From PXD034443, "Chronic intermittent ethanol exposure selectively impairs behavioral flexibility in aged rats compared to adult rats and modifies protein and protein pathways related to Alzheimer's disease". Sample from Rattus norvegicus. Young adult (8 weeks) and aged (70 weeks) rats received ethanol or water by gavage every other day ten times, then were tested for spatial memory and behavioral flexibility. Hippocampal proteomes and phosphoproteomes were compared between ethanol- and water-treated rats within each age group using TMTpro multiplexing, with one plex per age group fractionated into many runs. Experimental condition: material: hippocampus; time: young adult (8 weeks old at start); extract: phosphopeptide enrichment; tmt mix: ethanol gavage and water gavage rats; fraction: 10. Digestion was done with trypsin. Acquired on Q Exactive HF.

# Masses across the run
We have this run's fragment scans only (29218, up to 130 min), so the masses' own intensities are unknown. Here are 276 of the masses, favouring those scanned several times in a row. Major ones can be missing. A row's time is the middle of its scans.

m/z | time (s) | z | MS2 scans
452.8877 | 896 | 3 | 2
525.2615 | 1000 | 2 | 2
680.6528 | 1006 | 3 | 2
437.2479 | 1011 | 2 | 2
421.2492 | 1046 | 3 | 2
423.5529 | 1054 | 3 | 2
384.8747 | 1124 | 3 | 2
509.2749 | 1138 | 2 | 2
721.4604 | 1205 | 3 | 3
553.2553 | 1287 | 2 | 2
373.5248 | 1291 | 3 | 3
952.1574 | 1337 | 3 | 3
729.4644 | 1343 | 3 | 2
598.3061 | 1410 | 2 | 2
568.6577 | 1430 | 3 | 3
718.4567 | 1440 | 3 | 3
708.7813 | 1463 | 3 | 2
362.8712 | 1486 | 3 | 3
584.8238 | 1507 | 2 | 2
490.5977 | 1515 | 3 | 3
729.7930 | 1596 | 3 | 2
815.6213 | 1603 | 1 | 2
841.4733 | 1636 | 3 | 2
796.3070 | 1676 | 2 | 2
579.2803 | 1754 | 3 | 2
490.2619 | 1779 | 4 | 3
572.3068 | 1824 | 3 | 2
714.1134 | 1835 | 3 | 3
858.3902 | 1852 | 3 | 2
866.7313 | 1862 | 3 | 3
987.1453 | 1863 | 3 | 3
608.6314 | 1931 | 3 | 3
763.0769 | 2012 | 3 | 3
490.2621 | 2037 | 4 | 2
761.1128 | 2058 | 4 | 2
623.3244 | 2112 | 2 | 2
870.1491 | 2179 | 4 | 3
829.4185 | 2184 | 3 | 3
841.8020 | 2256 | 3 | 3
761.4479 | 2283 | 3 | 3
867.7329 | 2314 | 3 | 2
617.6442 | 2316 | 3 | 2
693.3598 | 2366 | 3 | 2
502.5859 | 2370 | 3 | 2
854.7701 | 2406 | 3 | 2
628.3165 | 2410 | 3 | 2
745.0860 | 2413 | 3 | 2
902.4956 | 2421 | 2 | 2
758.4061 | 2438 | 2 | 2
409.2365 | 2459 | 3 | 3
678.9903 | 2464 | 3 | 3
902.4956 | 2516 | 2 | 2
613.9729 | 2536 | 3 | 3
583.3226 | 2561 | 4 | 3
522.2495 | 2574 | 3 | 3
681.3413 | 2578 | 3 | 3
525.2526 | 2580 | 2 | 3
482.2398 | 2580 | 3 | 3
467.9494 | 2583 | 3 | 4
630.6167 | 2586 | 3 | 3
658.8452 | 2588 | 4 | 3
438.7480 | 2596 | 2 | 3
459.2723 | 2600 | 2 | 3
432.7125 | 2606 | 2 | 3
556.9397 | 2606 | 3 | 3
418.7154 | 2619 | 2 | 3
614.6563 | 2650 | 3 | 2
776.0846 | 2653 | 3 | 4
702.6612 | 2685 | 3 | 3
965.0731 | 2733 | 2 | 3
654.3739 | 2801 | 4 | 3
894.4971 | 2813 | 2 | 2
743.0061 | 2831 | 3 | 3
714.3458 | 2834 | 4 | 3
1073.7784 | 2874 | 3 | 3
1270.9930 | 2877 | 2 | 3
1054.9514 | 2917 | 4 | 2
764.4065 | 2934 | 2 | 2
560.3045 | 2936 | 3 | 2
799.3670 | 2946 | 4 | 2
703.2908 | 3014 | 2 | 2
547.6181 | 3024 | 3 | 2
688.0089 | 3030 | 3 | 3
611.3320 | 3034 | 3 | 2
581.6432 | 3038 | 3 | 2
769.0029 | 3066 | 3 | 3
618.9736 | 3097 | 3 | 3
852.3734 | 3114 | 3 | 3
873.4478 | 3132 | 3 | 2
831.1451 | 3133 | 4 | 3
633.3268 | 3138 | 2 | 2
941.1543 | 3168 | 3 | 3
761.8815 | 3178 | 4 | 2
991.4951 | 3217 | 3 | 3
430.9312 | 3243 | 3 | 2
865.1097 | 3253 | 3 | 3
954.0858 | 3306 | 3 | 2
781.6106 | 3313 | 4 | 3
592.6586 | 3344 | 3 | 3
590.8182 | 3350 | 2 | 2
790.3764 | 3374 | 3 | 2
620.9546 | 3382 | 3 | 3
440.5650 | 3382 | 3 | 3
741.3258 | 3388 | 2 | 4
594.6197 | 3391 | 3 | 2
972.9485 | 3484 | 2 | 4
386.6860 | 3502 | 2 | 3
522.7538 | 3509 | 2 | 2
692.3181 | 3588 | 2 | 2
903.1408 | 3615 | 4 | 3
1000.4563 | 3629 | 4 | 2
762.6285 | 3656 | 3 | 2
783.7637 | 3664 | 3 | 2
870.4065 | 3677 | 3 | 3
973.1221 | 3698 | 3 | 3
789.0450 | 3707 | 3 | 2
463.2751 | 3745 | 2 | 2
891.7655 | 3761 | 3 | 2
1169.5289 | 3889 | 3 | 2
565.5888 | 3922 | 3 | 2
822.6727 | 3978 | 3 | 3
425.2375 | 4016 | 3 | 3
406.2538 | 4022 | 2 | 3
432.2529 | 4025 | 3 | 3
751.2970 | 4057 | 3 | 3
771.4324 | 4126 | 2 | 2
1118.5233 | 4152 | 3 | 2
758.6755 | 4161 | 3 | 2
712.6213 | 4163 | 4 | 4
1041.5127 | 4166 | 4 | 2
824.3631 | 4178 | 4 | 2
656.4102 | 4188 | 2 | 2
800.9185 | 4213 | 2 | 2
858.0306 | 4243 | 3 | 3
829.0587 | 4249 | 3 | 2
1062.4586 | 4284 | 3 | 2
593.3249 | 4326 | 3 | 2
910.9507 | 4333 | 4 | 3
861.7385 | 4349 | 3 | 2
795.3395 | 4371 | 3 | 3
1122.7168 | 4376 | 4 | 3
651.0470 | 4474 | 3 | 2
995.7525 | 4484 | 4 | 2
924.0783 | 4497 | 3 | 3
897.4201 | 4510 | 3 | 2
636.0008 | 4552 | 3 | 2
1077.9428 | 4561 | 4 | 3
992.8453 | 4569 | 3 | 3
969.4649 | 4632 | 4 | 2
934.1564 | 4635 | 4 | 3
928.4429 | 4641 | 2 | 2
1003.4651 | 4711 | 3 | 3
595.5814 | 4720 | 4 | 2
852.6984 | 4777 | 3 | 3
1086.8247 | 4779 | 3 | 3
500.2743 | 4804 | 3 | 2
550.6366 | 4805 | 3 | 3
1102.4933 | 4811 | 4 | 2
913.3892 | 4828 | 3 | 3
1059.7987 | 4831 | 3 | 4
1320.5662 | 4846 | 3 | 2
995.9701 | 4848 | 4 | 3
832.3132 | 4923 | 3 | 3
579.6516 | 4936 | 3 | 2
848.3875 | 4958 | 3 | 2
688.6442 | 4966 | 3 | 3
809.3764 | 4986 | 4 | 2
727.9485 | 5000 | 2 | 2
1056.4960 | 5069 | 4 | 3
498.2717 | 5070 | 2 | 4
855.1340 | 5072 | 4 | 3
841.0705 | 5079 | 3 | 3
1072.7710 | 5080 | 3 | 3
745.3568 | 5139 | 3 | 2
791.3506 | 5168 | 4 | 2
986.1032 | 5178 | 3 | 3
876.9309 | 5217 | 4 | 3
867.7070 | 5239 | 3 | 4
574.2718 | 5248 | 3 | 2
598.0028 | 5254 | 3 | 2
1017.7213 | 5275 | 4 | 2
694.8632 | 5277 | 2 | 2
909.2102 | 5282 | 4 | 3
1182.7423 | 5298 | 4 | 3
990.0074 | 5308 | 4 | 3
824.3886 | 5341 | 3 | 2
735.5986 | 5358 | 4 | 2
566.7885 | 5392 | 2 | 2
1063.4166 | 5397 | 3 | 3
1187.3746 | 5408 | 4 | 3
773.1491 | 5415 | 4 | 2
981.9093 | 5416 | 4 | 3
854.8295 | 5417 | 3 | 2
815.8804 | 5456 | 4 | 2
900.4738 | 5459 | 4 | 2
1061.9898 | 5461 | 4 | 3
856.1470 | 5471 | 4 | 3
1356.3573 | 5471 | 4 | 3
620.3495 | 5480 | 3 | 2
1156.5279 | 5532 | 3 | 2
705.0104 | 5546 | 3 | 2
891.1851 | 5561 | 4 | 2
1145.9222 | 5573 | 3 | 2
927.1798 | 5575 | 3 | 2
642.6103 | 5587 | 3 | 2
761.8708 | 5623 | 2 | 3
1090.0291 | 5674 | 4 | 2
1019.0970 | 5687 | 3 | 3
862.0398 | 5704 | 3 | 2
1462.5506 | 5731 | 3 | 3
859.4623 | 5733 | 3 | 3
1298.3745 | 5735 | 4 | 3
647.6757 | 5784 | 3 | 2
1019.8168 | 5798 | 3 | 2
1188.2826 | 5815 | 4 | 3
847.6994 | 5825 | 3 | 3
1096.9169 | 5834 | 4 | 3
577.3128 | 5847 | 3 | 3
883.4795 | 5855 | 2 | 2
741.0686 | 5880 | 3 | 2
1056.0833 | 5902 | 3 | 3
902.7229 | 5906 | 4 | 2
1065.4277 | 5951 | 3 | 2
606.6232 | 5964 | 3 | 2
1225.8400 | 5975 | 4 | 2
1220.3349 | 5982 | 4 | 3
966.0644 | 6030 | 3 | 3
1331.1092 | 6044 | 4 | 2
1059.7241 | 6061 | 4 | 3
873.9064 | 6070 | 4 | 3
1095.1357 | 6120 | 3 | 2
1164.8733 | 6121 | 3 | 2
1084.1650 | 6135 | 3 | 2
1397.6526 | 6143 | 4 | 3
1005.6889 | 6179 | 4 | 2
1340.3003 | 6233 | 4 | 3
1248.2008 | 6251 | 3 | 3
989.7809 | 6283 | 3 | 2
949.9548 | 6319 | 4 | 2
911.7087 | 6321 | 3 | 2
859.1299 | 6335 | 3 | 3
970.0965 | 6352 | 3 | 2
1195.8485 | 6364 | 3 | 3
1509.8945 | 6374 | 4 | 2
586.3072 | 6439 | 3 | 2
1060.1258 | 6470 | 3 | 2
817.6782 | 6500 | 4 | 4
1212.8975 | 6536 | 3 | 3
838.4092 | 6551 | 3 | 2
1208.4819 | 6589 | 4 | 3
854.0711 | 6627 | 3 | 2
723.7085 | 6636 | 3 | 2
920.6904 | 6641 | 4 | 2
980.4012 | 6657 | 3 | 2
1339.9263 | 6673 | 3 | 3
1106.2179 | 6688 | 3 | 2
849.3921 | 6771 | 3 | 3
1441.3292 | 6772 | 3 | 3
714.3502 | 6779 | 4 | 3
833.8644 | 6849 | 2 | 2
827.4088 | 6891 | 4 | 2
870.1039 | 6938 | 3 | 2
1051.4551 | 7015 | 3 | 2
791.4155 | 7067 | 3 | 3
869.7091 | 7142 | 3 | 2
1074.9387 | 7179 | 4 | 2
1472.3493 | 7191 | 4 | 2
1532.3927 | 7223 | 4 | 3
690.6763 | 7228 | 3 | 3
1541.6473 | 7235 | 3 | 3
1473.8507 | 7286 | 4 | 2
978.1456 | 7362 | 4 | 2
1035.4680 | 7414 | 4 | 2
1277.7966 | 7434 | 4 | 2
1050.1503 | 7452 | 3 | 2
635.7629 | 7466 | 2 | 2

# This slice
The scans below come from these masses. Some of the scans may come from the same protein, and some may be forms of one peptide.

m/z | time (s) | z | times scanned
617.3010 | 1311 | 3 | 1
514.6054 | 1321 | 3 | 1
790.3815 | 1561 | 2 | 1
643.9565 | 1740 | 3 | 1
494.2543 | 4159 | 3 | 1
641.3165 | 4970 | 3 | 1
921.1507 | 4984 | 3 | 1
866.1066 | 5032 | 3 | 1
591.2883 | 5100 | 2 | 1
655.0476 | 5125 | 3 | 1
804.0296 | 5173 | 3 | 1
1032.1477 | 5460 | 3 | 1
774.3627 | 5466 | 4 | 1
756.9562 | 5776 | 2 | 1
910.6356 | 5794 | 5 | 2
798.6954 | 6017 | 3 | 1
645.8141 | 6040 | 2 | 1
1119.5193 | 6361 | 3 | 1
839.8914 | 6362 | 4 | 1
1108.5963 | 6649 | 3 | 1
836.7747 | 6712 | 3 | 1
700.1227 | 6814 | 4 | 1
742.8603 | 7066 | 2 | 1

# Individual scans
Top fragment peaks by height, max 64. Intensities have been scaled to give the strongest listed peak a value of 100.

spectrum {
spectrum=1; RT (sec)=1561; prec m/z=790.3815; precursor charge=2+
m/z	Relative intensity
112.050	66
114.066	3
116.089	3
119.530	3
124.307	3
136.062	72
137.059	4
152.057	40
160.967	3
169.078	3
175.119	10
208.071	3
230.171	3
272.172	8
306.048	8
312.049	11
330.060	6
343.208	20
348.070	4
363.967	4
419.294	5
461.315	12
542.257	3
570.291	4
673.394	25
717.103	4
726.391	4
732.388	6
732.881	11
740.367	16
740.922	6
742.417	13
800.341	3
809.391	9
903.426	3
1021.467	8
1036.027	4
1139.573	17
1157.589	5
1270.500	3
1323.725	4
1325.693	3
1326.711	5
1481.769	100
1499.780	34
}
Assignment: [+304.2071]-RPDS[+79.9663]PGQDAPR
Confidence: 99%
Other contenders: -
Protein: APC membrane recruitment protein 2 (Amer2, A0A0G2JWK6)
Labelled peaks: y1 at 175.119; y2 at 272.172; y3 at 343.208; b1 at 461.315; b8-H3PO4(2+) at 570.291; b3 at 673.394; y7 at 740.367; b4-H3PO4 at 742.417; y8-H3PO4 at 809.391; y10-H3PO4 at 1021.467; b8-H3PO4 at 1139.573

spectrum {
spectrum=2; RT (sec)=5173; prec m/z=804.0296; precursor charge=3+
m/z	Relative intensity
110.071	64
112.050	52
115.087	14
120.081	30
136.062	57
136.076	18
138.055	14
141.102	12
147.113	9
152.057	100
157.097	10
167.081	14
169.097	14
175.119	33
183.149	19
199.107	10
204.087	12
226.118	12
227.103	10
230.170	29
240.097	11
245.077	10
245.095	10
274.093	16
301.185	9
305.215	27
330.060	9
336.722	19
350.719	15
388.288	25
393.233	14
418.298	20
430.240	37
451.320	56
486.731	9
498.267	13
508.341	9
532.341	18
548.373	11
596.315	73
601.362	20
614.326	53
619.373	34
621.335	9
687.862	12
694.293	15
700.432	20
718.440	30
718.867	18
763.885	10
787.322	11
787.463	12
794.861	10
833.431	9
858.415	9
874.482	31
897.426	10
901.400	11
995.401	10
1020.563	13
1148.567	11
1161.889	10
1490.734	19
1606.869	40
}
Assignment: [+304.2071]-INSVSSQLS[+79.9663]DGPM[+15.9949]PS[+79.9663]PSAR
Confidence: 85%
Other contenders: [+304.2071]-INSVS[+79.9663]SQLSDGPM[+15.9949]PS[+79.9663]PSAR [5%]
Protein: Receptor-type tyrosine-protein phosphatase N2 (Ptprn2, Q63475)
Labelled peaks for the leading candidate: y1 at 175.119; intact tag at 305.215; b1 at 418.298; y4 at 430.240; b2 at 532.341; y6-H3PO4 at 596.315; b3-H2O at 601.362; b3 at 619.373; y6 at 694.293; b4-H2O at 700.432; b4 at 718.440; b5-H2O at 787.463; y9-H3PO4 at 897.426; y9 at 995.401; b7 at 1020.563

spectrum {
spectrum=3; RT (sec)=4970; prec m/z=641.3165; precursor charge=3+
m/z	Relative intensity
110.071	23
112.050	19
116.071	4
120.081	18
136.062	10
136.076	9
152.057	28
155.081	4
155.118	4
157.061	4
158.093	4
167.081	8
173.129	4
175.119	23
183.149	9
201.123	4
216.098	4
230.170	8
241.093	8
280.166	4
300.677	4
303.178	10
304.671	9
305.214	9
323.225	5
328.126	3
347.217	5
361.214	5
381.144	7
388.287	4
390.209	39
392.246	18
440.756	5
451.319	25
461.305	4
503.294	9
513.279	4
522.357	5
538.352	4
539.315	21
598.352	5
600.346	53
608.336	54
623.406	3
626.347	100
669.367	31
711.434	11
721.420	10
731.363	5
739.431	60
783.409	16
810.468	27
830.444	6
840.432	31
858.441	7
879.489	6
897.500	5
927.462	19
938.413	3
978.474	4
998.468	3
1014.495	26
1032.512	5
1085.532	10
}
Assignment: [+304.2071]-SFSLASSGNS[+79.9663]PISQR
Confidence: 99%
Other contenders: -
Protein: Oxysterol-binding protein (Osbpl11, A6IRL8)
Labelled peaks: Imm-F at 120.081; y1-NH3 at 158.093; int(SL-CO) at 173.129; y1 at 175.119; int(SL) at 201.123; int(SQ) at 216.098; y5(2+) at 300.677; y2 at 303.178; intact tag at 305.214; y3 at 390.209; b1 at 392.246; y4 at 503.294; b2 at 539.315; a3 at 598.352; y5 at 600.346; b3-H2O at 608.336; b3 at 626.347; y6-H3PO4 at 669.367; a4 at 711.434; b4-H2O at 721.420; b4 at 739.431; y7-H3PO4 at 783.409; b5 at 810.468; y8-H3PO4 at 840.432; b6-H2O at 879.489; b6 at 897.500; y9-H3PO4 at 927.462; y8 at 938.413; y10-H3PO4 at 1014.495; y11-H3PO4 at 1085.532

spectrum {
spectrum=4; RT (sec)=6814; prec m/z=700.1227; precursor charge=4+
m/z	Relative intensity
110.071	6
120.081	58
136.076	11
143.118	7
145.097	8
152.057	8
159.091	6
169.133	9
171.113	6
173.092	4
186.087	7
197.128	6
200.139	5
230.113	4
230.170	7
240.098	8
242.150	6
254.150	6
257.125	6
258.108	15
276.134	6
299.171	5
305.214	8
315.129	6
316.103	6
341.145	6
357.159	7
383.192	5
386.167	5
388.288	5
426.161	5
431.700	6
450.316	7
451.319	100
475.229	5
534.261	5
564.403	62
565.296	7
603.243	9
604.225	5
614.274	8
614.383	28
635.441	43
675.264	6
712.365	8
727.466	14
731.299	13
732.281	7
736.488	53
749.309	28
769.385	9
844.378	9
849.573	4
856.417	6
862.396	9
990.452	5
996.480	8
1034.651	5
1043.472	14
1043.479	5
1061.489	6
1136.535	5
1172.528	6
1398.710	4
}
Assignment: [+304.2071]-EMFGSGTAC[+57.0215]VVC[+57.0215]PVASILYK[+304.2071]
Confidence: 90%
Other contenders: -
Protein: Branched-chain-amino-acid aminotransferase, cytosolic (Bcat1, P54690)
Labelled peaks: Imm-F at 120.081; Imm-Y at 136.076; int(GTA) at 230.113; intact tag at 305.214; int(VC[+57.0215]P) at 357.159; y1 at 451.319; b2 at 565.296; y2 at 614.383; b3 at 712.365; y3 at 727.466; b4 at 769.385; b5 at 856.417; b7-H2O at 996.480

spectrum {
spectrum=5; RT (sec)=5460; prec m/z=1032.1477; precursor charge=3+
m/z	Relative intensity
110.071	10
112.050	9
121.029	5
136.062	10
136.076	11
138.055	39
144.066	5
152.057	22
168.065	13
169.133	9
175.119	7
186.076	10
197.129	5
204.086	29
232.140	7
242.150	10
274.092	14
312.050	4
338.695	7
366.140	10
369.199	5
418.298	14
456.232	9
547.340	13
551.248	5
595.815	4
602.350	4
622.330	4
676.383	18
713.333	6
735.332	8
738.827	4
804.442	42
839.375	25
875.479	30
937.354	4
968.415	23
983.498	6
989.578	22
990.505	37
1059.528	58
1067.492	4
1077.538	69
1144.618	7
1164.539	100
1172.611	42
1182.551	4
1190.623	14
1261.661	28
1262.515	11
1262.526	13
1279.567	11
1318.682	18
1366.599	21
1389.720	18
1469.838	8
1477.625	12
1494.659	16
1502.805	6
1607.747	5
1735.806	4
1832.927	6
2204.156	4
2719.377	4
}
Assignment: [+304.2071]-LEEQADSIAGAIQSDPVEGS[+79.9663]QESHGR
Confidence: 99%
Other contenders: -
Protein: Receptor-type tyrosine-protein phosphatase N2 (Ptprn2, Q63475)
Labelled peaks: Imm-H at 110.071; int(PV-CO) at 169.133; y1 at 175.119; int(PV) at 197.129; y2 at 232.140; int(IQ) at 242.150; y3 at 369.199; b1 at 418.298; y4 at 456.232; b2 at 547.340; b3 at 676.383; y6 at 713.333; b4 at 804.442; y8-H3PO4 at 839.375; b5 at 875.479; y8 at 937.354; y9-H3PO4 at 968.415; b6 at 990.505; b7-H2O at 1059.528; y10-H3PO4 at 1067.492; b7 at 1077.538; y11-H3PO4 at 1164.539; b8-H2O at 1172.611; b8 at 1190.623; b9 at 1261.661; y11 at 1262.515; y12-H3PO4 at 1279.567; b10 at 1318.682; y13-H3PO4 at 1366.599; b11 at 1389.720; y14-H3PO4 at 1494.659; b12 at 1502.805; y15-H3PO4 at 1607.747; y17-H3PO4 at 1735.806; b15 at 1832.927

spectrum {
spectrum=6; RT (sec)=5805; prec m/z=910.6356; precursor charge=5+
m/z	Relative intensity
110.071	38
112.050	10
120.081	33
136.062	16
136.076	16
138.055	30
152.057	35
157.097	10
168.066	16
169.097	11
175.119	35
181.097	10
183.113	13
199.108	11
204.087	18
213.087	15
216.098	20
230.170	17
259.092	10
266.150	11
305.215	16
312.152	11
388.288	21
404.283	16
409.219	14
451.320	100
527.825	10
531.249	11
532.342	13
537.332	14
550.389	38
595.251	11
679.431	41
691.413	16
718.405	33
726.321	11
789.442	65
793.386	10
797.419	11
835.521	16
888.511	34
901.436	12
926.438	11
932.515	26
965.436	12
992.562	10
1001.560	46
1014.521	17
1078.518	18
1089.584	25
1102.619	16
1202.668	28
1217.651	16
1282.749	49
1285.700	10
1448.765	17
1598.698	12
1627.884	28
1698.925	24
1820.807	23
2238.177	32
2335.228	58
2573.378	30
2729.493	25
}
Assignment: [+304.2071]-VQGEAVSNIQENTQT[+79.9663]PTVQEESEEEEVDETGVEVK[+304.2071]
Confidence: 35%
Other contenders: [+304.2071]-VQGEAVSNIQENTQTPTVQEESEEEEVDET[+79.9663]GVEVK[+304.2071] [20%]; [+304.2071]-VQGEAVSNIQENTQTPTVQEES[+79.9663]EEEEVDETGVEVK[+304.2071] [15%]; [+304.2071]-VQGEAVSNIQENT[+79.9663]QTPTVQEESEEEEVDETGVEVK[+304.2071] [10%]
Protein: Nascent polypeptide associated complex subunit alpha (Naca, M0R9L0), if the peptide is right
Labelled peaks for the leading candidate: intact tag at 305.215; b1 at 404.283; y1 at 451.320; b2 at 532.342; y2 at 550.389; y3 at 679.431; b4 at 718.405; b5 at 789.442; y5 at 835.521; b6 at 888.511; b8 at 1089.584; b9 at 1202.668

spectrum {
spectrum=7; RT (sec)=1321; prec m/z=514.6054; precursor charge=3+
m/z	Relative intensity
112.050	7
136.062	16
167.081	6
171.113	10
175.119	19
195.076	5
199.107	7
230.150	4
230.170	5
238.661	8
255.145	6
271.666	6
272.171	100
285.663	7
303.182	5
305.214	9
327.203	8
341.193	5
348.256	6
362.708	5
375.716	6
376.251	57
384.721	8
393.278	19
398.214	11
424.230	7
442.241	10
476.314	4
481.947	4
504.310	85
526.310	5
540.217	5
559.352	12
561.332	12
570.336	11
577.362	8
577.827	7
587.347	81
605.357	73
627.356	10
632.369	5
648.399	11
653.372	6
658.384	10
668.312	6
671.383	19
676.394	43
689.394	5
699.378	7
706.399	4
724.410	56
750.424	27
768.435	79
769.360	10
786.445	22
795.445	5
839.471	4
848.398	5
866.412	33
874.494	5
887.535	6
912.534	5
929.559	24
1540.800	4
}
Assignment: [+304.2071]-AGATASGLS[+79.9663]GLPR
Confidence: 98%
Other contenders: -
Protein: Zinc finger and BTB domain-containing protein 4 (Zbtb4, D4A8X0)
Labelled peaks: int(GL) at 171.113; y1 at 175.119; y2-NH3 at 255.145; y2 at 272.171; intact tag at 305.214; a1 at 348.256; b1 at 376.251; y8-H3PO4(2+) at 384.721; a3 at 476.314; prec-H3PO4(3+) at 481.947; b3 at 504.310; a4 at 577.362; b4-H2O at 587.347; b4 at 605.357; a5 at 648.399; b5-H2O at 658.384; b5 at 676.394; y8-H3PO4 at 768.435; y9-H3PO4 at 839.471; y8-H2O at 848.398; y8 at 866.412

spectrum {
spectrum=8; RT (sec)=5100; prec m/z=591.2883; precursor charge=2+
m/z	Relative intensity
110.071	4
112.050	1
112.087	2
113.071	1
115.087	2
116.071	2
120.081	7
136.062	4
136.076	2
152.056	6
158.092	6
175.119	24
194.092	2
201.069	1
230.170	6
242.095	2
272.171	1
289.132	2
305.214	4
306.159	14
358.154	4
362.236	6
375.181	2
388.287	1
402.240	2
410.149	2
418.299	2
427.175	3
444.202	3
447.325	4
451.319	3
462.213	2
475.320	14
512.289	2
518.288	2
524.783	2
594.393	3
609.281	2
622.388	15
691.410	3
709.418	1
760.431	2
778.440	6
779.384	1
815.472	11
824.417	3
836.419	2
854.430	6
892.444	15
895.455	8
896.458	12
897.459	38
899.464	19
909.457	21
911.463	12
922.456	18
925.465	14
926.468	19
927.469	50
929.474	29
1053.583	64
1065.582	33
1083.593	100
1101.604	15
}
Assignment: [+304.2071]-GIFSS[+79.9663]MR
Confidence: 95%
Other contenders: -
Protein: APC membrane recruitment protein 2 (Amer2, A0A0G2JWK6)
Labelled peaks: Imm-R-NH3 at 112.087; Imm-F at 120.081; y1-NH3 at 158.092; y1 at 175.119; y2-NH3 at 289.132; intact tag at 305.214; y2 at 306.159; b1 at 362.236; y3-H3PO4 at 375.181; a2 at 447.325; y4-H3PO4 at 462.213; b2 at 475.320; a3 at 594.393; y5-H3PO4 at 609.281; b3 at 622.388; b4-H2O at 691.410; b4 at 709.418; b5-H3PO4 at 778.440

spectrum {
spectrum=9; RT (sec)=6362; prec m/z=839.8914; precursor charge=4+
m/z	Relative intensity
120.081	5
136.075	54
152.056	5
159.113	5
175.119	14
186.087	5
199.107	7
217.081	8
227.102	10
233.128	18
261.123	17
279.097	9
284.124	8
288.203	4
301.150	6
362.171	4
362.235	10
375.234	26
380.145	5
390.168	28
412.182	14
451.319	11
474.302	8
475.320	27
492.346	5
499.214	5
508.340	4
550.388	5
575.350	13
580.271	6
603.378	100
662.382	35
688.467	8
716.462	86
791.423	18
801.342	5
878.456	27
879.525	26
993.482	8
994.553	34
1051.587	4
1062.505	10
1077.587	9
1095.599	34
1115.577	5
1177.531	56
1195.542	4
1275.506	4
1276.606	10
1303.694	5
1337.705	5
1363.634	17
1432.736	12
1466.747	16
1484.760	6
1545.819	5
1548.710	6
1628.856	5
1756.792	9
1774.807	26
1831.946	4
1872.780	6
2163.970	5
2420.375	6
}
Assignment: [+304.2071]-GIQLYDTPYEPEGQSVDS[+79.9663]DSESTVSLR
Confidence: 98%
Other contenders: -
Protein: SH2 domain containing adaptor protein B (Shb, D3ZN31)
Labelled peaks: Imm-Y at 136.075; y1 at 175.119; int(GQ) at 186.087; int(TP) at 199.107; int(DT) at 217.081; int(EP) at 227.102; int(PY-CO) at 233.128; int(PY) at 261.123; int(YD) at 279.097; int(PEG) at 284.124; y2 at 288.203; int(TPY) at 362.171; b1 at 362.235; y3 at 375.234; int(YDT) at 380.145; int(PYE) at 390.168; int(PEGQ) at 412.182; y4 at 474.302; b2 at 475.320; int(PEGQS) at 499.214; y5 at 575.350; b3 at 603.378; y6 at 662.382; a4 at 688.467; b4 at 716.462; y7 at 791.423; y8 at 878.456; b5 at 879.525; y9 at 993.482; b6 at 994.553; y10-H3PO4 at 1062.505; b7-H2O at 1077.587; b7 at 1095.599; y11-H3PO4 at 1177.531; y11 at 1275.506; y12-H3PO4 at 1276.606; b9-H2O at 1337.705; y13-H3PO4 at 1363.634; b10-H2O at 1466.747; b10 at 1484.760; y15-H3PO4 at 1548.710; y17-H3PO4 at 1774.807; y17 at 1872.780; y20-H3PO4 at 2163.970

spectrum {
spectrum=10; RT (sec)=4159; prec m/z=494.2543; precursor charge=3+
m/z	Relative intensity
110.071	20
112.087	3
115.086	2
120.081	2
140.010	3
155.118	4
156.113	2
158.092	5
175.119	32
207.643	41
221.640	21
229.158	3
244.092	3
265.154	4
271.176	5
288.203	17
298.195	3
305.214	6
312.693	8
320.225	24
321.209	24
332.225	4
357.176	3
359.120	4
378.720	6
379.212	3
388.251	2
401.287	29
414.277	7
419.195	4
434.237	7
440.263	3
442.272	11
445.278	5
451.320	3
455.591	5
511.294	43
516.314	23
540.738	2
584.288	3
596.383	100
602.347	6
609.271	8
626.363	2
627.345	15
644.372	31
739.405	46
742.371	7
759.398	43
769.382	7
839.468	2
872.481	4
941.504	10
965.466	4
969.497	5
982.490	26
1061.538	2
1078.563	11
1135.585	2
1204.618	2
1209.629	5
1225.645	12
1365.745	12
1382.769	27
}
Assignment: [+304.2071]-HS[+79.9663]LDQDLLR
Confidence: 99%
Other contenders: -
Protein: Serine/threonine-protein kinase TAO2 (Taok2, Q9JLS3)
Labelled peaks: Imm-H at 110.071; Imm-R-NH3 at 112.087; y1-NH3 at 158.092; y1 at 175.119; b1(2+) at 221.640; int(DQ) at 244.092; y2-NH3 at 271.176; y2 at 288.203; intact tag at 305.214; b3-H3PO4(2+) at 312.693; int(LDQ) at 357.176; int(DQD) at 359.120; y3 at 401.287; a1 at 414.277; b4(2+) at 419.195; b5-H3PO4(2+) at 434.237; b1 at 442.272; b2-H3PO4 at 511.294; y4 at 516.314; b6(2+) at 540.738; b2 at 609.271; y5-H2O at 626.363; y5-NH3 at 627.345; y5 at 644.372; b4-H3PO4 at 739.405; y6-NH3 at 742.371; y6 at 759.398; y7 at 872.481; y8-H3PO4 at 941.504; b6-H3PO4 at 982.490

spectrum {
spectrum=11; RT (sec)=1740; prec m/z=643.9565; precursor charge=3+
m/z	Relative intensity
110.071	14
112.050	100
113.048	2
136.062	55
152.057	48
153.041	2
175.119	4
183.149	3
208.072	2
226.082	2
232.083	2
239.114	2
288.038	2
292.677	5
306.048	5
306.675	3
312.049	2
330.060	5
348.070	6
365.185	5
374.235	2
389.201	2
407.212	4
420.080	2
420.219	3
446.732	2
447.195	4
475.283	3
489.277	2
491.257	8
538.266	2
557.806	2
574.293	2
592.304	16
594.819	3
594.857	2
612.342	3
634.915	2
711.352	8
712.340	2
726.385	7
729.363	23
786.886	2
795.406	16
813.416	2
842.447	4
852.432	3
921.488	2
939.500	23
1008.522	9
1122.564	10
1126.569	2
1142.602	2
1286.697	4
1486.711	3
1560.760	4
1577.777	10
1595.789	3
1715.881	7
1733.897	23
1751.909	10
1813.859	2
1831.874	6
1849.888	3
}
Assignment: [+304.2071]-S[+79.9663]THNS[+79.9663]PIHTATGSR
Confidence: 90%
Other contenders: [+304.2071]-ST[+79.9663]HNS[+79.9663]PIHTATGSR [5%]
Protein: C2 calcium-dependent domain containing 5 (C2cd5, A0A8I6GFP7)
Labelled peaks for the leading candidate: Imm-H at 110.071; y1 at 175.119; b3-H3PO4(2+) at 306.675; y7(2+) at 365.185; y4 at 420.219; b5-H3PO4(2+) at 447.195; b2-H3PO4 at 475.283; y5 at 491.257; y6-H2O at 574.293; y6 at 592.304; b3-H3PO4 at 612.342; y7-H2O at 711.352; y7-NH3 at 712.340; b4-H3PO4 at 726.385; y7 at 729.363; y8 at 842.447; y9-H2O at 921.488; y9 at 939.500; y10-H3PO4 at 1008.522; y11-H3PO4 at 1122.564

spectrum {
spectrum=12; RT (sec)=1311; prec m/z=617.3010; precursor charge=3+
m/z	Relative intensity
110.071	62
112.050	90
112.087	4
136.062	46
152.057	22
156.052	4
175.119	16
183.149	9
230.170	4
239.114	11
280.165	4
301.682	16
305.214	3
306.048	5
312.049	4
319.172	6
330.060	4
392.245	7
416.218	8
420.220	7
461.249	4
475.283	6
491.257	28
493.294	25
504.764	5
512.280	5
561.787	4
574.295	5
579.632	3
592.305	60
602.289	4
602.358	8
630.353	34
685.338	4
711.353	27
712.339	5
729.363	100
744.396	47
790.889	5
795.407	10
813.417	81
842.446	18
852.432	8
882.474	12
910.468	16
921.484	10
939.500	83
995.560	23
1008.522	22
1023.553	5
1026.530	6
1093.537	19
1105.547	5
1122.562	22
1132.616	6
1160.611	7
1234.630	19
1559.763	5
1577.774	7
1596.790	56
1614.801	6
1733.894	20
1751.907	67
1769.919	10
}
Relative to scan 11, this peptide measures about 79.97 Da lighter. Shared peaks include scan 11's y1, y4, y5, y6, y7, y8 and y9.
Assignment: [+304.2071]-STHNS[+79.9663]PIHTATGSR
Confidence: 99%
Other contenders: -
Protein: C2 calcium-dependent domain containing 5 (C2cd5, A0A8I6GFP7)
Labelled peaks: Imm-H at 110.071; Imm-R-NH3 at 112.087; y1 at 175.119; int(TH) at 239.114; intact tag at 305.214; y3 at 319.172; b1 at 392.245; y4 at 420.220; y9-H2O(2+) at 461.249; b2-H2O at 475.283; y5 at 491.257; b2 at 493.294; y10-H3PO4(2+) at 504.764; b7-H3PO4(2+) at 512.280; y11-H3PO4(2+) at 561.787; y6-H2O at 574.295; y6 at 592.305; a3 at 602.358; b3 at 630.353; y7-H2O at 711.353; y7-NH3 at 712.339; y7 at 729.363; b4 at 744.396; b5-H3PO4 at 813.417; y8 at 842.446; b6-H3PO4 at 910.468; y9-H2O at 921.484; y9 at 939.500; y10-H3PO4 at 1008.522; b7-H3PO4 at 1023.553; y11-H3PO4 at 1122.562; b8-H3PO4 at 1160.611

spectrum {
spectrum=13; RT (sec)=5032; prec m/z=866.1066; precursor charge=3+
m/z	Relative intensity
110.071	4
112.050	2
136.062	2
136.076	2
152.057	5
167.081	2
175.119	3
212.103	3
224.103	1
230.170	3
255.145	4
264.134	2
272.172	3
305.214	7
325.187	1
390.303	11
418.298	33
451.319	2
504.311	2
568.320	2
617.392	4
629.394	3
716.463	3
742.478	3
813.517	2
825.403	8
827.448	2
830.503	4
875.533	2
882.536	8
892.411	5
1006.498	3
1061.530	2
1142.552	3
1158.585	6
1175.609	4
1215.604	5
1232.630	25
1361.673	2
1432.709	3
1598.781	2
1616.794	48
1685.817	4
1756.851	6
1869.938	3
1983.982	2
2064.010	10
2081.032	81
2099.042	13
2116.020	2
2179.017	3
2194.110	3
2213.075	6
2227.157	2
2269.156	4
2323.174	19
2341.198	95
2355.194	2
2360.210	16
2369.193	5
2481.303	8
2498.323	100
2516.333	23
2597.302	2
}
Assignment: [+304.2071]-LPNLAS[+79.9663]PSAEGPPRPC[+57.0215]PGAAPR
Confidence: 98%
Other contenders: -
Protein: Target of myb1 homolog (Chicken) (Tom1, Q5XI21)
Labelled peaks: y1 at 175.119; int(PN) at 212.103; y2-NH3 at 255.145; y2 at 272.172; intact tag at 305.214; int(PNL) at 325.187; a1 at 390.303; b1 at 418.298; y6 at 568.320; b3 at 629.394; b4 at 742.478; b5 at 813.517; y8 at 825.403; b6-H3PO4 at 882.536; y10-NH3 at 1061.530; y11-NH3 at 1158.585; y11 at 1175.609; y12-NH3 at 1215.604; y12 at 1232.630; y13 at 1361.673; y14 at 1432.709; b13-NH3 at 1598.781; y16 at 1616.794; y17-H3PO4 at 1685.817; y18-H3PO4 at 1756.851; y19-H3PO4 at 1869.938; y20-H3PO4 at 1983.982; y21-H3PO4 at 2081.032; y21 at 2179.017; b20-H3PO4 at 2227.157

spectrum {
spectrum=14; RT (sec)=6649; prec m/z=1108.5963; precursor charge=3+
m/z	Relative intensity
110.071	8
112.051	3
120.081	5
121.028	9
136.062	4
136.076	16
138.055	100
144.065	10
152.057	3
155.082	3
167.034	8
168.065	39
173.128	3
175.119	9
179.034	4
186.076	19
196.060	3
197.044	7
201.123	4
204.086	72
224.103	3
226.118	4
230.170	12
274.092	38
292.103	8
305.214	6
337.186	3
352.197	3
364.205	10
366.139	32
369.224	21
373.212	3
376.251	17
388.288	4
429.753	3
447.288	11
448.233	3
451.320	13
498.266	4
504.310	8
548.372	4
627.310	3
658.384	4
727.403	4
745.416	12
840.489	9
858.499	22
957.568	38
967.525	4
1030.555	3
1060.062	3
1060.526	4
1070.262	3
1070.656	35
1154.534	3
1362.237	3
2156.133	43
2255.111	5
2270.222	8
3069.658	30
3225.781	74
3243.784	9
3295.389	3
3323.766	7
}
Assignment: [+304.2071]-AAGPGSLVLPGSLTAS[+79.9663]LEC[+57.0215]VK[+304.2071]EEPPR
Confidence: 40%
Other contenders: [+304.2071]-AAGPGSLVLPGS[+79.9663]LTASLEC[+57.0215]VK[+304.2071]EEPPR [35%]; [+304.2071]-AAGPGSLVLPGSLT[+79.9663]ASLEC[+57.0215]VK[+304.2071]EEPPR [15%]
Protein: APC membrane recruitment protein 2 (Amer2, A0A0G2JWK6)
Labelled peaks for the leading candidate: y1 at 175.119; int(AGP) at 226.118; intact tag at 305.214; y3-NH3 at 352.197; y3 at 369.224; b1 at 376.251; b2 at 447.288; y4 at 498.266; b3 at 504.310; y5 at 627.310; b5 at 658.384; b6-H2O at 727.403; b6 at 745.416; b7-H2O at 840.489; b7 at 858.499; b8 at 957.568; b9 at 1070.656; y17-H3PO4 at 2156.133; prec at 3323.766

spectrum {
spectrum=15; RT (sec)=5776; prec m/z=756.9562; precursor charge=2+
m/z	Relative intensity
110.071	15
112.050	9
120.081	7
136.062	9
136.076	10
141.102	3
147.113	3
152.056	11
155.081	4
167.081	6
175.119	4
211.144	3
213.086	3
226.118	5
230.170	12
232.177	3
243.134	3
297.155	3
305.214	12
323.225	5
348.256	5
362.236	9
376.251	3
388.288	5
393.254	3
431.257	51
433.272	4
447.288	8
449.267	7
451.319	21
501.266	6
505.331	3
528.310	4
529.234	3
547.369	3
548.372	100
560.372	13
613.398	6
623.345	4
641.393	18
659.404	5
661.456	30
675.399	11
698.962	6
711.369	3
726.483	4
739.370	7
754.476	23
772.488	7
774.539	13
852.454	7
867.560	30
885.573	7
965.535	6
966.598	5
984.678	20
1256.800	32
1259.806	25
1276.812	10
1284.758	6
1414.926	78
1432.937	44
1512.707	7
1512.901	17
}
Assignment: [+304.2071]-GS[+79.9663]PIILPK[+304.2071]
Confidence: 99%
Other contenders: -
Protein: Cyclin-dependent kinase 12 (Cdk12, Q3MJK5)
Labelled peaks: int(PI) at 211.144; intact tag at 305.214; b1 at 362.236; b2-H3PO4 at 431.257; y1 at 451.319; b3-H3PO4 at 528.310; b2 at 529.234; y2 at 548.372; b4-H3PO4 at 641.393; y3 at 661.456; b4 at 739.370; b5-H3PO4 at 754.476; y4 at 774.539; b5 at 852.454; b6-H3PO4 at 867.560; b6 at 965.535; y6 at 984.678; prec at 1512.901

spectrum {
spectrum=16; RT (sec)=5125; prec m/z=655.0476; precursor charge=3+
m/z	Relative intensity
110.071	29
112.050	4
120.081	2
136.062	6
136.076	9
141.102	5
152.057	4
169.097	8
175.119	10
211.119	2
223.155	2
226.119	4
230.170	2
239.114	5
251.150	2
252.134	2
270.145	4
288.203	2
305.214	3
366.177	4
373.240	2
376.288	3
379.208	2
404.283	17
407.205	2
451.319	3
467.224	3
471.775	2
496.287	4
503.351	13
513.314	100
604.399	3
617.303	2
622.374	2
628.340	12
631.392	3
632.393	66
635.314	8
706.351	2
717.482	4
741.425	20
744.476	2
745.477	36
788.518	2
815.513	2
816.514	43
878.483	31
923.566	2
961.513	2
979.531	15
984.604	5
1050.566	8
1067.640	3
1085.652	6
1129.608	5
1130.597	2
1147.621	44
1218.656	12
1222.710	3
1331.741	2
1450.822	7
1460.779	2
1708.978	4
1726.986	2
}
Assignment: [+304.2071]-VVEIAPATHLDPQLR
Confidence: 99%
Other contenders: -
Protein: Pyruvate carboxylase, mitochondrial (Pc, P52873)
Labelled peaks: Imm-H at 110.071; int(AP-CO) at 141.102; int(AP) at 169.097; y1 at 175.119; int(TH-CO) at 211.119; int(HL-CO) at 223.155; int(PQ) at 226.119; int(TH) at 239.114; int(HL) at 251.150; int(PAT-H2O) at 252.134; int(PAT) at 270.145; y2 at 288.203; intact tag at 305.214; int(HLD) at 366.177; a1 at 376.288; b1 at 404.283; int(PATH) at 407.205; int(THLD) at 467.224; y4-NH3 at 496.287; b2 at 503.351; y4 at 513.314; a3 at 604.399; y5 at 628.340; b3 at 632.393; int(PATHLD) at 635.314; a4 at 717.482; y6 at 741.425; b4 at 745.477; a5 at 788.518; b5 at 816.514; y7 at 878.483; y8-H2O at 961.513; y8 at 979.531; b7 at 984.604; y9 at 1050.566; b8-H2O at 1067.640; b8 at 1085.652; y10-H2O at 1129.608; y10-NH3 at 1130.597; y10 at 1147.621; y11 at 1218.656; b9 at 1222.710; y12 at 1331.741; b11 at 1450.822; y13 at 1460.779

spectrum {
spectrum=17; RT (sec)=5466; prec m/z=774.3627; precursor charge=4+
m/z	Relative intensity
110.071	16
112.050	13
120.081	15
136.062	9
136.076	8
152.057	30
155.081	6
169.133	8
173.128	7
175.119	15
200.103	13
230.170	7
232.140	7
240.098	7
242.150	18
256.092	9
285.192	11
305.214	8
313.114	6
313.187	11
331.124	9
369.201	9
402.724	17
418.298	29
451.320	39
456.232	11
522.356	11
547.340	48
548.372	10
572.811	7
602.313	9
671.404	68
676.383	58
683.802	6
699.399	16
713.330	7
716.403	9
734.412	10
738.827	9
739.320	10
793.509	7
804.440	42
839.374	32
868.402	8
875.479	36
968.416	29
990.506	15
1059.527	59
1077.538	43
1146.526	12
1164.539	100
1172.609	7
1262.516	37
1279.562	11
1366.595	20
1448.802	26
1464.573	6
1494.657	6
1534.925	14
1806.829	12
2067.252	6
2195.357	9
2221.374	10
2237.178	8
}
The same neutral mass as scan 5, at another charge and at about the same time. The peaks in common include that scan's b6, b7, y1, y2, y3, y4, y6 and y11.
Assignment: [+304.2071]-LEEQADSIAGAIQSDPVEGS[+79.9663]QESHGR
Confidence: 98%
Other contenders: -
Protein: Receptor-type tyrosine-protein phosphatase N2 (Ptprn2, Q63475)
Labelled peaks: Imm-H at 110.071; y1 at 175.119; int(QA) at 200.103; y2 at 232.140; int(IQ) at 242.150; intact tag at 305.214; int(QSD-H2O) at 313.114; int(AIQ) at 313.187; int(QSD) at 331.124; y3 at 369.201; b1 at 418.298; y4 at 456.232; b2 at 547.340; b3 at 676.383; y13-H3PO4(2+) at 683.802; y6 at 713.330; b4 at 804.440; y8-H3PO4 at 839.374; y17-H3PO4(2+) at 868.402; b5 at 875.479; y9-H3PO4 at 968.416; b6 at 990.506; b7-H2O at 1059.527; b7 at 1077.538; y11-H3PO4 at 1164.539; b8-H2O at 1172.609; y11 at 1262.516; y12-H3PO4 at 1279.562; y13-H3PO4 at 1366.595; y13 at 1464.573; y14-H3PO4 at 1494.657; y18-H3PO4 at 1806.829

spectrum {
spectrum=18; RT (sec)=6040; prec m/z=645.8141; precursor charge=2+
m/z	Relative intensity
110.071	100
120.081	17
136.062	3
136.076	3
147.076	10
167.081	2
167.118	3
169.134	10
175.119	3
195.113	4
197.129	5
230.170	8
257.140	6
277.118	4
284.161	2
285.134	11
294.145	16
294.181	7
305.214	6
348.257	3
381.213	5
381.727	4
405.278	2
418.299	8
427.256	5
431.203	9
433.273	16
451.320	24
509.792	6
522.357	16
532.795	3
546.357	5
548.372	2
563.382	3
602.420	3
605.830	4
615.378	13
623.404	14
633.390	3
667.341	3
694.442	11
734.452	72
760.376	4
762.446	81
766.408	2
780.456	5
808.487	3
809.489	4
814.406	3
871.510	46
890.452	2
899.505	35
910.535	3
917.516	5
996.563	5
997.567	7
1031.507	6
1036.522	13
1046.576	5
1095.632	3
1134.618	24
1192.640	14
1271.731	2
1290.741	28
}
Assignment: [+304.2071]-QLS[+79.9663]FHFQ
Confidence: 90%
Other contenders: -
Protein: Tryptophan--tRNA ligase, cytoplasmic (Wars1, Q6P7B0)
Labelled peaks: Imm-H at 110.071; Imm-F at 120.081; y1 at 147.076; int(FH-CO) at 257.140; y2-NH3 at 277.118; int(FH) at 285.134; y2 at 294.145; intact tag at 305.214; a1 at 405.278; y3 at 431.203; b1 at 433.273; b2 at 546.357; b3-H3PO4 at 615.378; y6-H3PO4 at 760.376; b4-H3PO4 at 762.446; b5-H3PO4 at 899.505; b6-H3PO4 at 1046.576

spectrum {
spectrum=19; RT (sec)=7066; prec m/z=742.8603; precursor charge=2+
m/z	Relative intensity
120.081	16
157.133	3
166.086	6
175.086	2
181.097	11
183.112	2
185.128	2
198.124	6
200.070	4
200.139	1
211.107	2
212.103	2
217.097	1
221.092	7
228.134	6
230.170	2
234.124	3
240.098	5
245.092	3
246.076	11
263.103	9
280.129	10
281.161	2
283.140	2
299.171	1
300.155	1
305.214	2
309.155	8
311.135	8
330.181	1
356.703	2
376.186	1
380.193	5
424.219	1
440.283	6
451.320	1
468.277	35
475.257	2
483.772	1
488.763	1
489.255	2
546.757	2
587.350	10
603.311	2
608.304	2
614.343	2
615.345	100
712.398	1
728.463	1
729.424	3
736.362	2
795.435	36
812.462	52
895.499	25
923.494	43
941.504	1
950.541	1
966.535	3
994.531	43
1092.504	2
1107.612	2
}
Assignment: [+304.2071]-YFPT[+79.9663]QALNF
Confidence: 99%
Other contenders: -
Protein: ADP/ATP translocase 1 (Slc25a4, Q05962) (or a close relative)
Labelled peaks: Imm-F at 120.081; int(AL-CO) at 157.133; y1 at 166.086; int(AL) at 185.128; int(LN-CO) at 200.139; int(LN) at 228.134; y2-NH3 at 263.103; y2 at 280.129; int(ALN) at 299.171; intact tag at 305.214; y3-NH3 at 376.186; a1 at 440.283; b1 at 468.277; a2 at 587.350; b2 at 615.345; b3 at 712.398; b4-H3PO4 at 795.435; b5-H3PO4 at 923.494; b6-H3PO4 at 994.531; b6 at 1092.504; b7-H3PO4 at 1107.612

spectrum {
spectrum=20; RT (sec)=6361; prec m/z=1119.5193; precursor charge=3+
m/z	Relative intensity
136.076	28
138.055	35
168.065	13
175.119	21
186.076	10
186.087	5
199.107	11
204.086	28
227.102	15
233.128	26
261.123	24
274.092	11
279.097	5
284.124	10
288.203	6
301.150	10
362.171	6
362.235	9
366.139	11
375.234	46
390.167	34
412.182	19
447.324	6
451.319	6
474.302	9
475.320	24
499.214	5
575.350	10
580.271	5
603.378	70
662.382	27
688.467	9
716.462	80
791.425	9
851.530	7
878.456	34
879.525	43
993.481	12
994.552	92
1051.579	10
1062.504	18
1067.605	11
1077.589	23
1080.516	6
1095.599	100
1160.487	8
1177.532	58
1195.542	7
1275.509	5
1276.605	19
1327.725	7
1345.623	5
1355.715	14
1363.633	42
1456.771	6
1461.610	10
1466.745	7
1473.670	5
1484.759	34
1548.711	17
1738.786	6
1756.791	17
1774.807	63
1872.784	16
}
The same neutral mass as scan 9, at another charge and at about the same time. Recurring here: that scan's y4, y5, y6, y7, y8, y9, y11 and y17.
Assignment: [+304.2071]-GIQLYDTPYEPEGQSVDS[+79.9663]DSESTVSLR
Confidence: 99%
Other contenders: -
Protein: SH2 domain containing adaptor protein B (Shb, D3ZN31)
Labelled peaks: Imm-Y at 136.076; y1 at 175.119; int(GQ) at 186.087; int(TP) at 199.107; int(EP) at 227.102; int(PY-CO) at 233.128; int(PY) at 261.123; int(YD) at 279.097; int(PEG) at 284.124; y2 at 288.203; int(TPY) at 362.171; b1 at 362.235; y3 at 375.234; int(PYE) at 390.167; int(PEGQ) at 412.182; a2 at 447.324; y4 at 474.302; b2 at 475.320; int(PEGQS) at 499.214; y5 at 575.350; b3 at 603.378; y6 at 662.382; a4 at 688.467; b4 at 716.462; y7 at 791.425; a5 at 851.530; y8 at 878.456; b5 at 879.525; y9 at 993.481; b6 at 994.552; y10-H3PO4 at 1062.504; a7 at 1067.605; b7-H2O at 1077.589; b7 at 1095.599; y10 at 1160.487; y11-H3PO4 at 1177.532; y11 at 1275.509; y12-H3PO4 at 1276.605; a9 at 1327.725; b9 at 1355.715; y13-H3PO4 at 1363.633; a10 at 1456.771; y13 at 1461.610; b10-H2O at 1466.745; b10 at 1484.759; y15-H3PO4 at 1548.711; y17-H3PO4 at 1774.807; y17 at 1872.784

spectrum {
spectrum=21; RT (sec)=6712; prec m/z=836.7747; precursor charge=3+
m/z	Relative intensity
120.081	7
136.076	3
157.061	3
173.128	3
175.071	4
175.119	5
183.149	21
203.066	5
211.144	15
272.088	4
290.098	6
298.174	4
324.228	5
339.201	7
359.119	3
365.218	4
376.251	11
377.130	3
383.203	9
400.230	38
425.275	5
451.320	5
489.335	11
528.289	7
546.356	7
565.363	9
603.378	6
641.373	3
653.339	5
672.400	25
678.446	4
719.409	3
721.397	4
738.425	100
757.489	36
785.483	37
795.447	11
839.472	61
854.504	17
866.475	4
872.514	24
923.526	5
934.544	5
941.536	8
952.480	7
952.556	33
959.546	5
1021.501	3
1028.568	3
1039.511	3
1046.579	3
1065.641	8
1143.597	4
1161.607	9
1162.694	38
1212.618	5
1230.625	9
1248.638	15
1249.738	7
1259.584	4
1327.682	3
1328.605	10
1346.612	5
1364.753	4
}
Assignment: [+304.2071]-ALGGS[+79.9663]LSSSDSPLLTPLQPGAR
Confidence: 98%
Other contenders: -
Protein: Potassium/sodium hyperpolarization-activated cyclic nucleotide-gated channel 4 (Hcn4, Q9JKA7)
Labelled peaks: int(SS-H2O) at 157.061; int(SS) at 175.071; y1 at 175.119; int(PL-CO) at 183.149; int(SD) at 203.066; int(PL) at 211.144; int(SSD-H2O) at 272.088; int(SSD) at 290.098; int(SPL) at 298.174; int(PLL) at 324.228; int(PLQ) at 339.201; b1 at 376.251; int(SSSD) at 377.130; y4-NH3 at 383.203; y4 at 400.230; int(PLLT) at 425.275; b2 at 489.335; y5 at 528.289; b3 at 546.356; b4 at 603.378; y6 at 641.373; b5-H3PO4 at 672.400; y7-NH3 at 721.397; y7 at 738.425; b6-H3PO4 at 785.483; y8 at 839.472; b7-H3PO4 at 872.514; y9-H2O at 934.544; b7-H2O at 952.480; y9 at 952.556; b8-H3PO4 at 959.546; b8-H2O at 1039.511; b9-H3PO4 at 1046.579; y10 at 1065.641; b10-H3PO4 at 1161.607; y11 at 1162.694; b11-H3PO4 at 1248.638; b10 at 1259.584; b11-H2O at 1328.605; b11 at 1346.612; y13 at 1364.753

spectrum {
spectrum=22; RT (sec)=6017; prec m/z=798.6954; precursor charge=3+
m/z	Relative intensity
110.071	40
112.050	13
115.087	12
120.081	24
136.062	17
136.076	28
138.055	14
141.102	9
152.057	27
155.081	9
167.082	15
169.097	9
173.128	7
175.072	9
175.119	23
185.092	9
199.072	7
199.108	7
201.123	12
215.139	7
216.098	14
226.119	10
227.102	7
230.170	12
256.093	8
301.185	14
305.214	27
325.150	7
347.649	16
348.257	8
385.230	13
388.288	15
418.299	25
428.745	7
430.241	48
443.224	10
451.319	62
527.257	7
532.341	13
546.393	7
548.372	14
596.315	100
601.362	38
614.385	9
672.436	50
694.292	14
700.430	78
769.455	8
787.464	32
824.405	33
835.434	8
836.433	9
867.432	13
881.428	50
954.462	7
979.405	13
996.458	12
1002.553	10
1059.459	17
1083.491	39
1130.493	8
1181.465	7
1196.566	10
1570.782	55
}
Compared with scan 2, this peptide measures about 16.00 Da lighter. Shared peaks include that scan's b1, b2, y1, y4 and y6. Moved by the same mass: that scan's y9 to 979.405.
Assignment: [+304.2071]-INS[+79.9663]VSSQLSDGPMPS[+79.9663]PSAR
Confidence: 99%
Other contenders: -
Protein: Receptor-type tyrosine-protein phosphatase N2 (Ptprn2, Q63475)
Labelled peaks: int(GP) at 155.081; int(PS-H2O) at 167.082; int(LS-CO) at 173.128; int(SS) at 175.072; y1 at 175.119; int(PS) at 185.092; int(LS) at 201.123; int(SQ) at 216.098; intact tag at 305.214; y6(2+) at 347.649; b1 at 418.299; y4 at 430.241; b2 at 532.341; y6-H3PO4 at 596.315; b3-H3PO4 at 601.362; y6 at 694.292; b4-H3PO4 at 700.430; b5-H3PO4 at 787.464; y8-H3PO4 at 824.405; b5-H2O at 867.432; y9-H3PO4 at 881.428; b6-H2O at 954.462; y9 at 979.405; y10-H3PO4 at 996.458; b7-H3PO4 at 1002.553; y11 at 1181.465

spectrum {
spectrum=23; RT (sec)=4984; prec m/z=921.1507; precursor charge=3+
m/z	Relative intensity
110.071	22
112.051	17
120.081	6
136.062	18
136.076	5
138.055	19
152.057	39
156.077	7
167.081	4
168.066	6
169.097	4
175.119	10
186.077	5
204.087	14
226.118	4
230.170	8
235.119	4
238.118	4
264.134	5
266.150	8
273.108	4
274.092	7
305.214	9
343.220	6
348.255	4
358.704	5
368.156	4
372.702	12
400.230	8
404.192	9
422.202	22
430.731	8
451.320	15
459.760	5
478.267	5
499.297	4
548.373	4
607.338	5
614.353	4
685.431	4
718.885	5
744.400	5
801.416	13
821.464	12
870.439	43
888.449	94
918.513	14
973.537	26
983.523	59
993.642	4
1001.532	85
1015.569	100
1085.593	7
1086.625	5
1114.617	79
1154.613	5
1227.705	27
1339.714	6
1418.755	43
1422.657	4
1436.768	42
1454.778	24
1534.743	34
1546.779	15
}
Assignment: [+304.2071]-ASGSHGSLLLPPASS[+79.9663]PPPPQVPQR
Confidence: 85%
Other contenders: [+304.2071]-ASGSHGSLLLPPAS[+79.9663]SPPPPQVPQR [10%]
Protein: Potassium/sodium hyperpolarization-activated cyclic nucleotide-gated channel 4 (Hcn4, Q9JKA7)
Labelled peaks for the leading candidate: Imm-H at 110.071; int(PA) at 169.097; y1 at 175.119; int(PQ) at 226.118; int(PPA) at 266.150; intact tag at 305.214; a1 at 348.255; b5(2+) at 372.702; y3 at 400.230; y8(2+) at 459.760; y4 at 499.297; b4 at 607.338; b10(2+) at 614.353; y14-H3PO4(2+) at 718.885; b5 at 744.400; b6 at 801.416; y7 at 821.464; b7-H2O at 870.439; b7 at 888.449; y8 at 918.513; a8 at 973.537; b8-H2O at 983.523; b8 at 1001.532; y9 at 1015.569; a9 at 1086.625; b9 at 1114.617; b10 at 1227.705; y13-H3PO4 at 1339.714; y14-H3PO4 at 1436.768; y14 at 1534.743

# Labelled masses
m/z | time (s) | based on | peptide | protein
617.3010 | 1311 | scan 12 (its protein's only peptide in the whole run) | [+304.2071]-STHNS[+79.9663]PIHTATGSR | C2cd5 (rests on one peptide)
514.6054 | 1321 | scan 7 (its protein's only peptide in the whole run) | [+304.2071]-AGATASGLS[+79.9663]GLPR | Zbtb4 (rests on one peptide)
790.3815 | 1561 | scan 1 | [+304.2071]-RPDS[+79.9663]PGQDAPR | Amer2
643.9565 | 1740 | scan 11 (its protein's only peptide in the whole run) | [+304.2071]-S[+79.9663]THNS[+79.9663]PIHTATGSR (site uncertain) | C2cd5 (rests on one peptide)
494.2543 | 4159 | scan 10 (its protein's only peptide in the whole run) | [+304.2071]-HS[+79.9663]LDQDLLR | Taok2 (rests on one peptide)
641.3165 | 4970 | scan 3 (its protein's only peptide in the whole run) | [+304.2071]-SFSLASSGNS[+79.9663]PISQR | Osbpl11 (rests on one peptide)
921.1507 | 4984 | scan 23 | [+304.2071]-ASGSHGSLLLPPASS[+79.9663]PPPPQVPQR (site uncertain) | Hcn4
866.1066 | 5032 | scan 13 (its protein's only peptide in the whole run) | [+304.2071]-LPNLAS[+79.9663]PSAEGPPRPC[+57.0215]PGAAPR | Tom1 (rests on one peptide)
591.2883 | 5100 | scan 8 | [+304.2071]-GIFSS[+79.9663]MR | Amer2
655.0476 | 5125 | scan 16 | [+304.2071]-VVEIAPATHLDPQLR | Pc
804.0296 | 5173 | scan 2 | [+304.2071]-INSVSSQLS[+79.9663]DGPM[+15.9949]PS[+79.9663]PSAR (site uncertain) | Ptprn2
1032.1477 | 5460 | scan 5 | [+304.2071]-LEEQADSIAGAIQSDPVEGS[+79.9663]QESHGR | Ptprn2
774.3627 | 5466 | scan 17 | [+304.2071]-LEEQADSIAGAIQSDPVEGS[+79.9663]QESHGR | Ptprn2
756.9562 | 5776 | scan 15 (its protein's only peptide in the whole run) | [+304.2071]-GS[+79.9663]PIILPK[+304.2071] | Cdk12 (rests on one peptide)
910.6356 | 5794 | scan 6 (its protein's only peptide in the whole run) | [+304.2071]-VQGEAVSNIQENTQT[+79.9663]PTVQEESEEEEVDETGVEVK[+304.2071] (only a guess) | Naca, if the peptide is right (rests on one peptide)
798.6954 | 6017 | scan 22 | [+304.2071]-INS[+79.9663]VSSQLSDGPMPS[+79.9663]PSAR | Ptprn2
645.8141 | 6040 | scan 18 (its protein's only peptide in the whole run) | [+304.2071]-QLS[+79.9663]FHFQ | Wars1 (rests on one peptide)
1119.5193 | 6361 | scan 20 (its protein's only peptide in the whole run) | [+304.2071]-GIQLYDTPYEPEGQSVDS[+79.9663]DSESTVSLR | Shb (rests on one peptide)
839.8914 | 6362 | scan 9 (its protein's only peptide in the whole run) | [+304.2071]-GIQLYDTPYEPEGQSVDS[+79.9663]DSESTVSLR | Shb (rests on one peptide)
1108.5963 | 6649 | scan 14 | [+304.2071]-AAGPGSLVLPGSLTAS[+79.9663]LEC[+57.0215]VK[+304.2071]EEPPR (site uncertain) | Amer2
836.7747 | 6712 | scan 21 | [+304.2071]-ALGGS[+79.9663]LSSSDSPLLTPLQPGAR | Hcn4
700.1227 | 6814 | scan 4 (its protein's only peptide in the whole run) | [+304.2071]-EMFGSGTAC[+57.0215]VVC[+57.0215]PVASILYK[+304.2071] | Bcat1 (rests on one peptide)
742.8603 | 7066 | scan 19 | [+304.2071]-YFPT[+79.9663]QALNF | Slc25a4 (or a close relative)

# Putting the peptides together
- Scans 1, 8 and 14: 3 peptides of APC membrane recruitment protein 2 (Amer2, A0A0G2JWK6). These scans cover residues 187-193, 211-236 and 240-250 of its 614 residues.
- Scans 2, 5, 17 and 22: 2 peptides of Receptor-type tyrosine-protein phosphatase N2 (Ptprn2, Q63475). These scans cover residues 321-346 and 679-697 of its 1004 residues.
- Scans 21 and 23: 2 peptides of Potassium/sodium hyperpolarization-activated cyclic nucleotide-gated channel 4 (Hcn4, Q9JKA7). These scans cover residues 912-933 and 1043-1066 of its 1198 residues.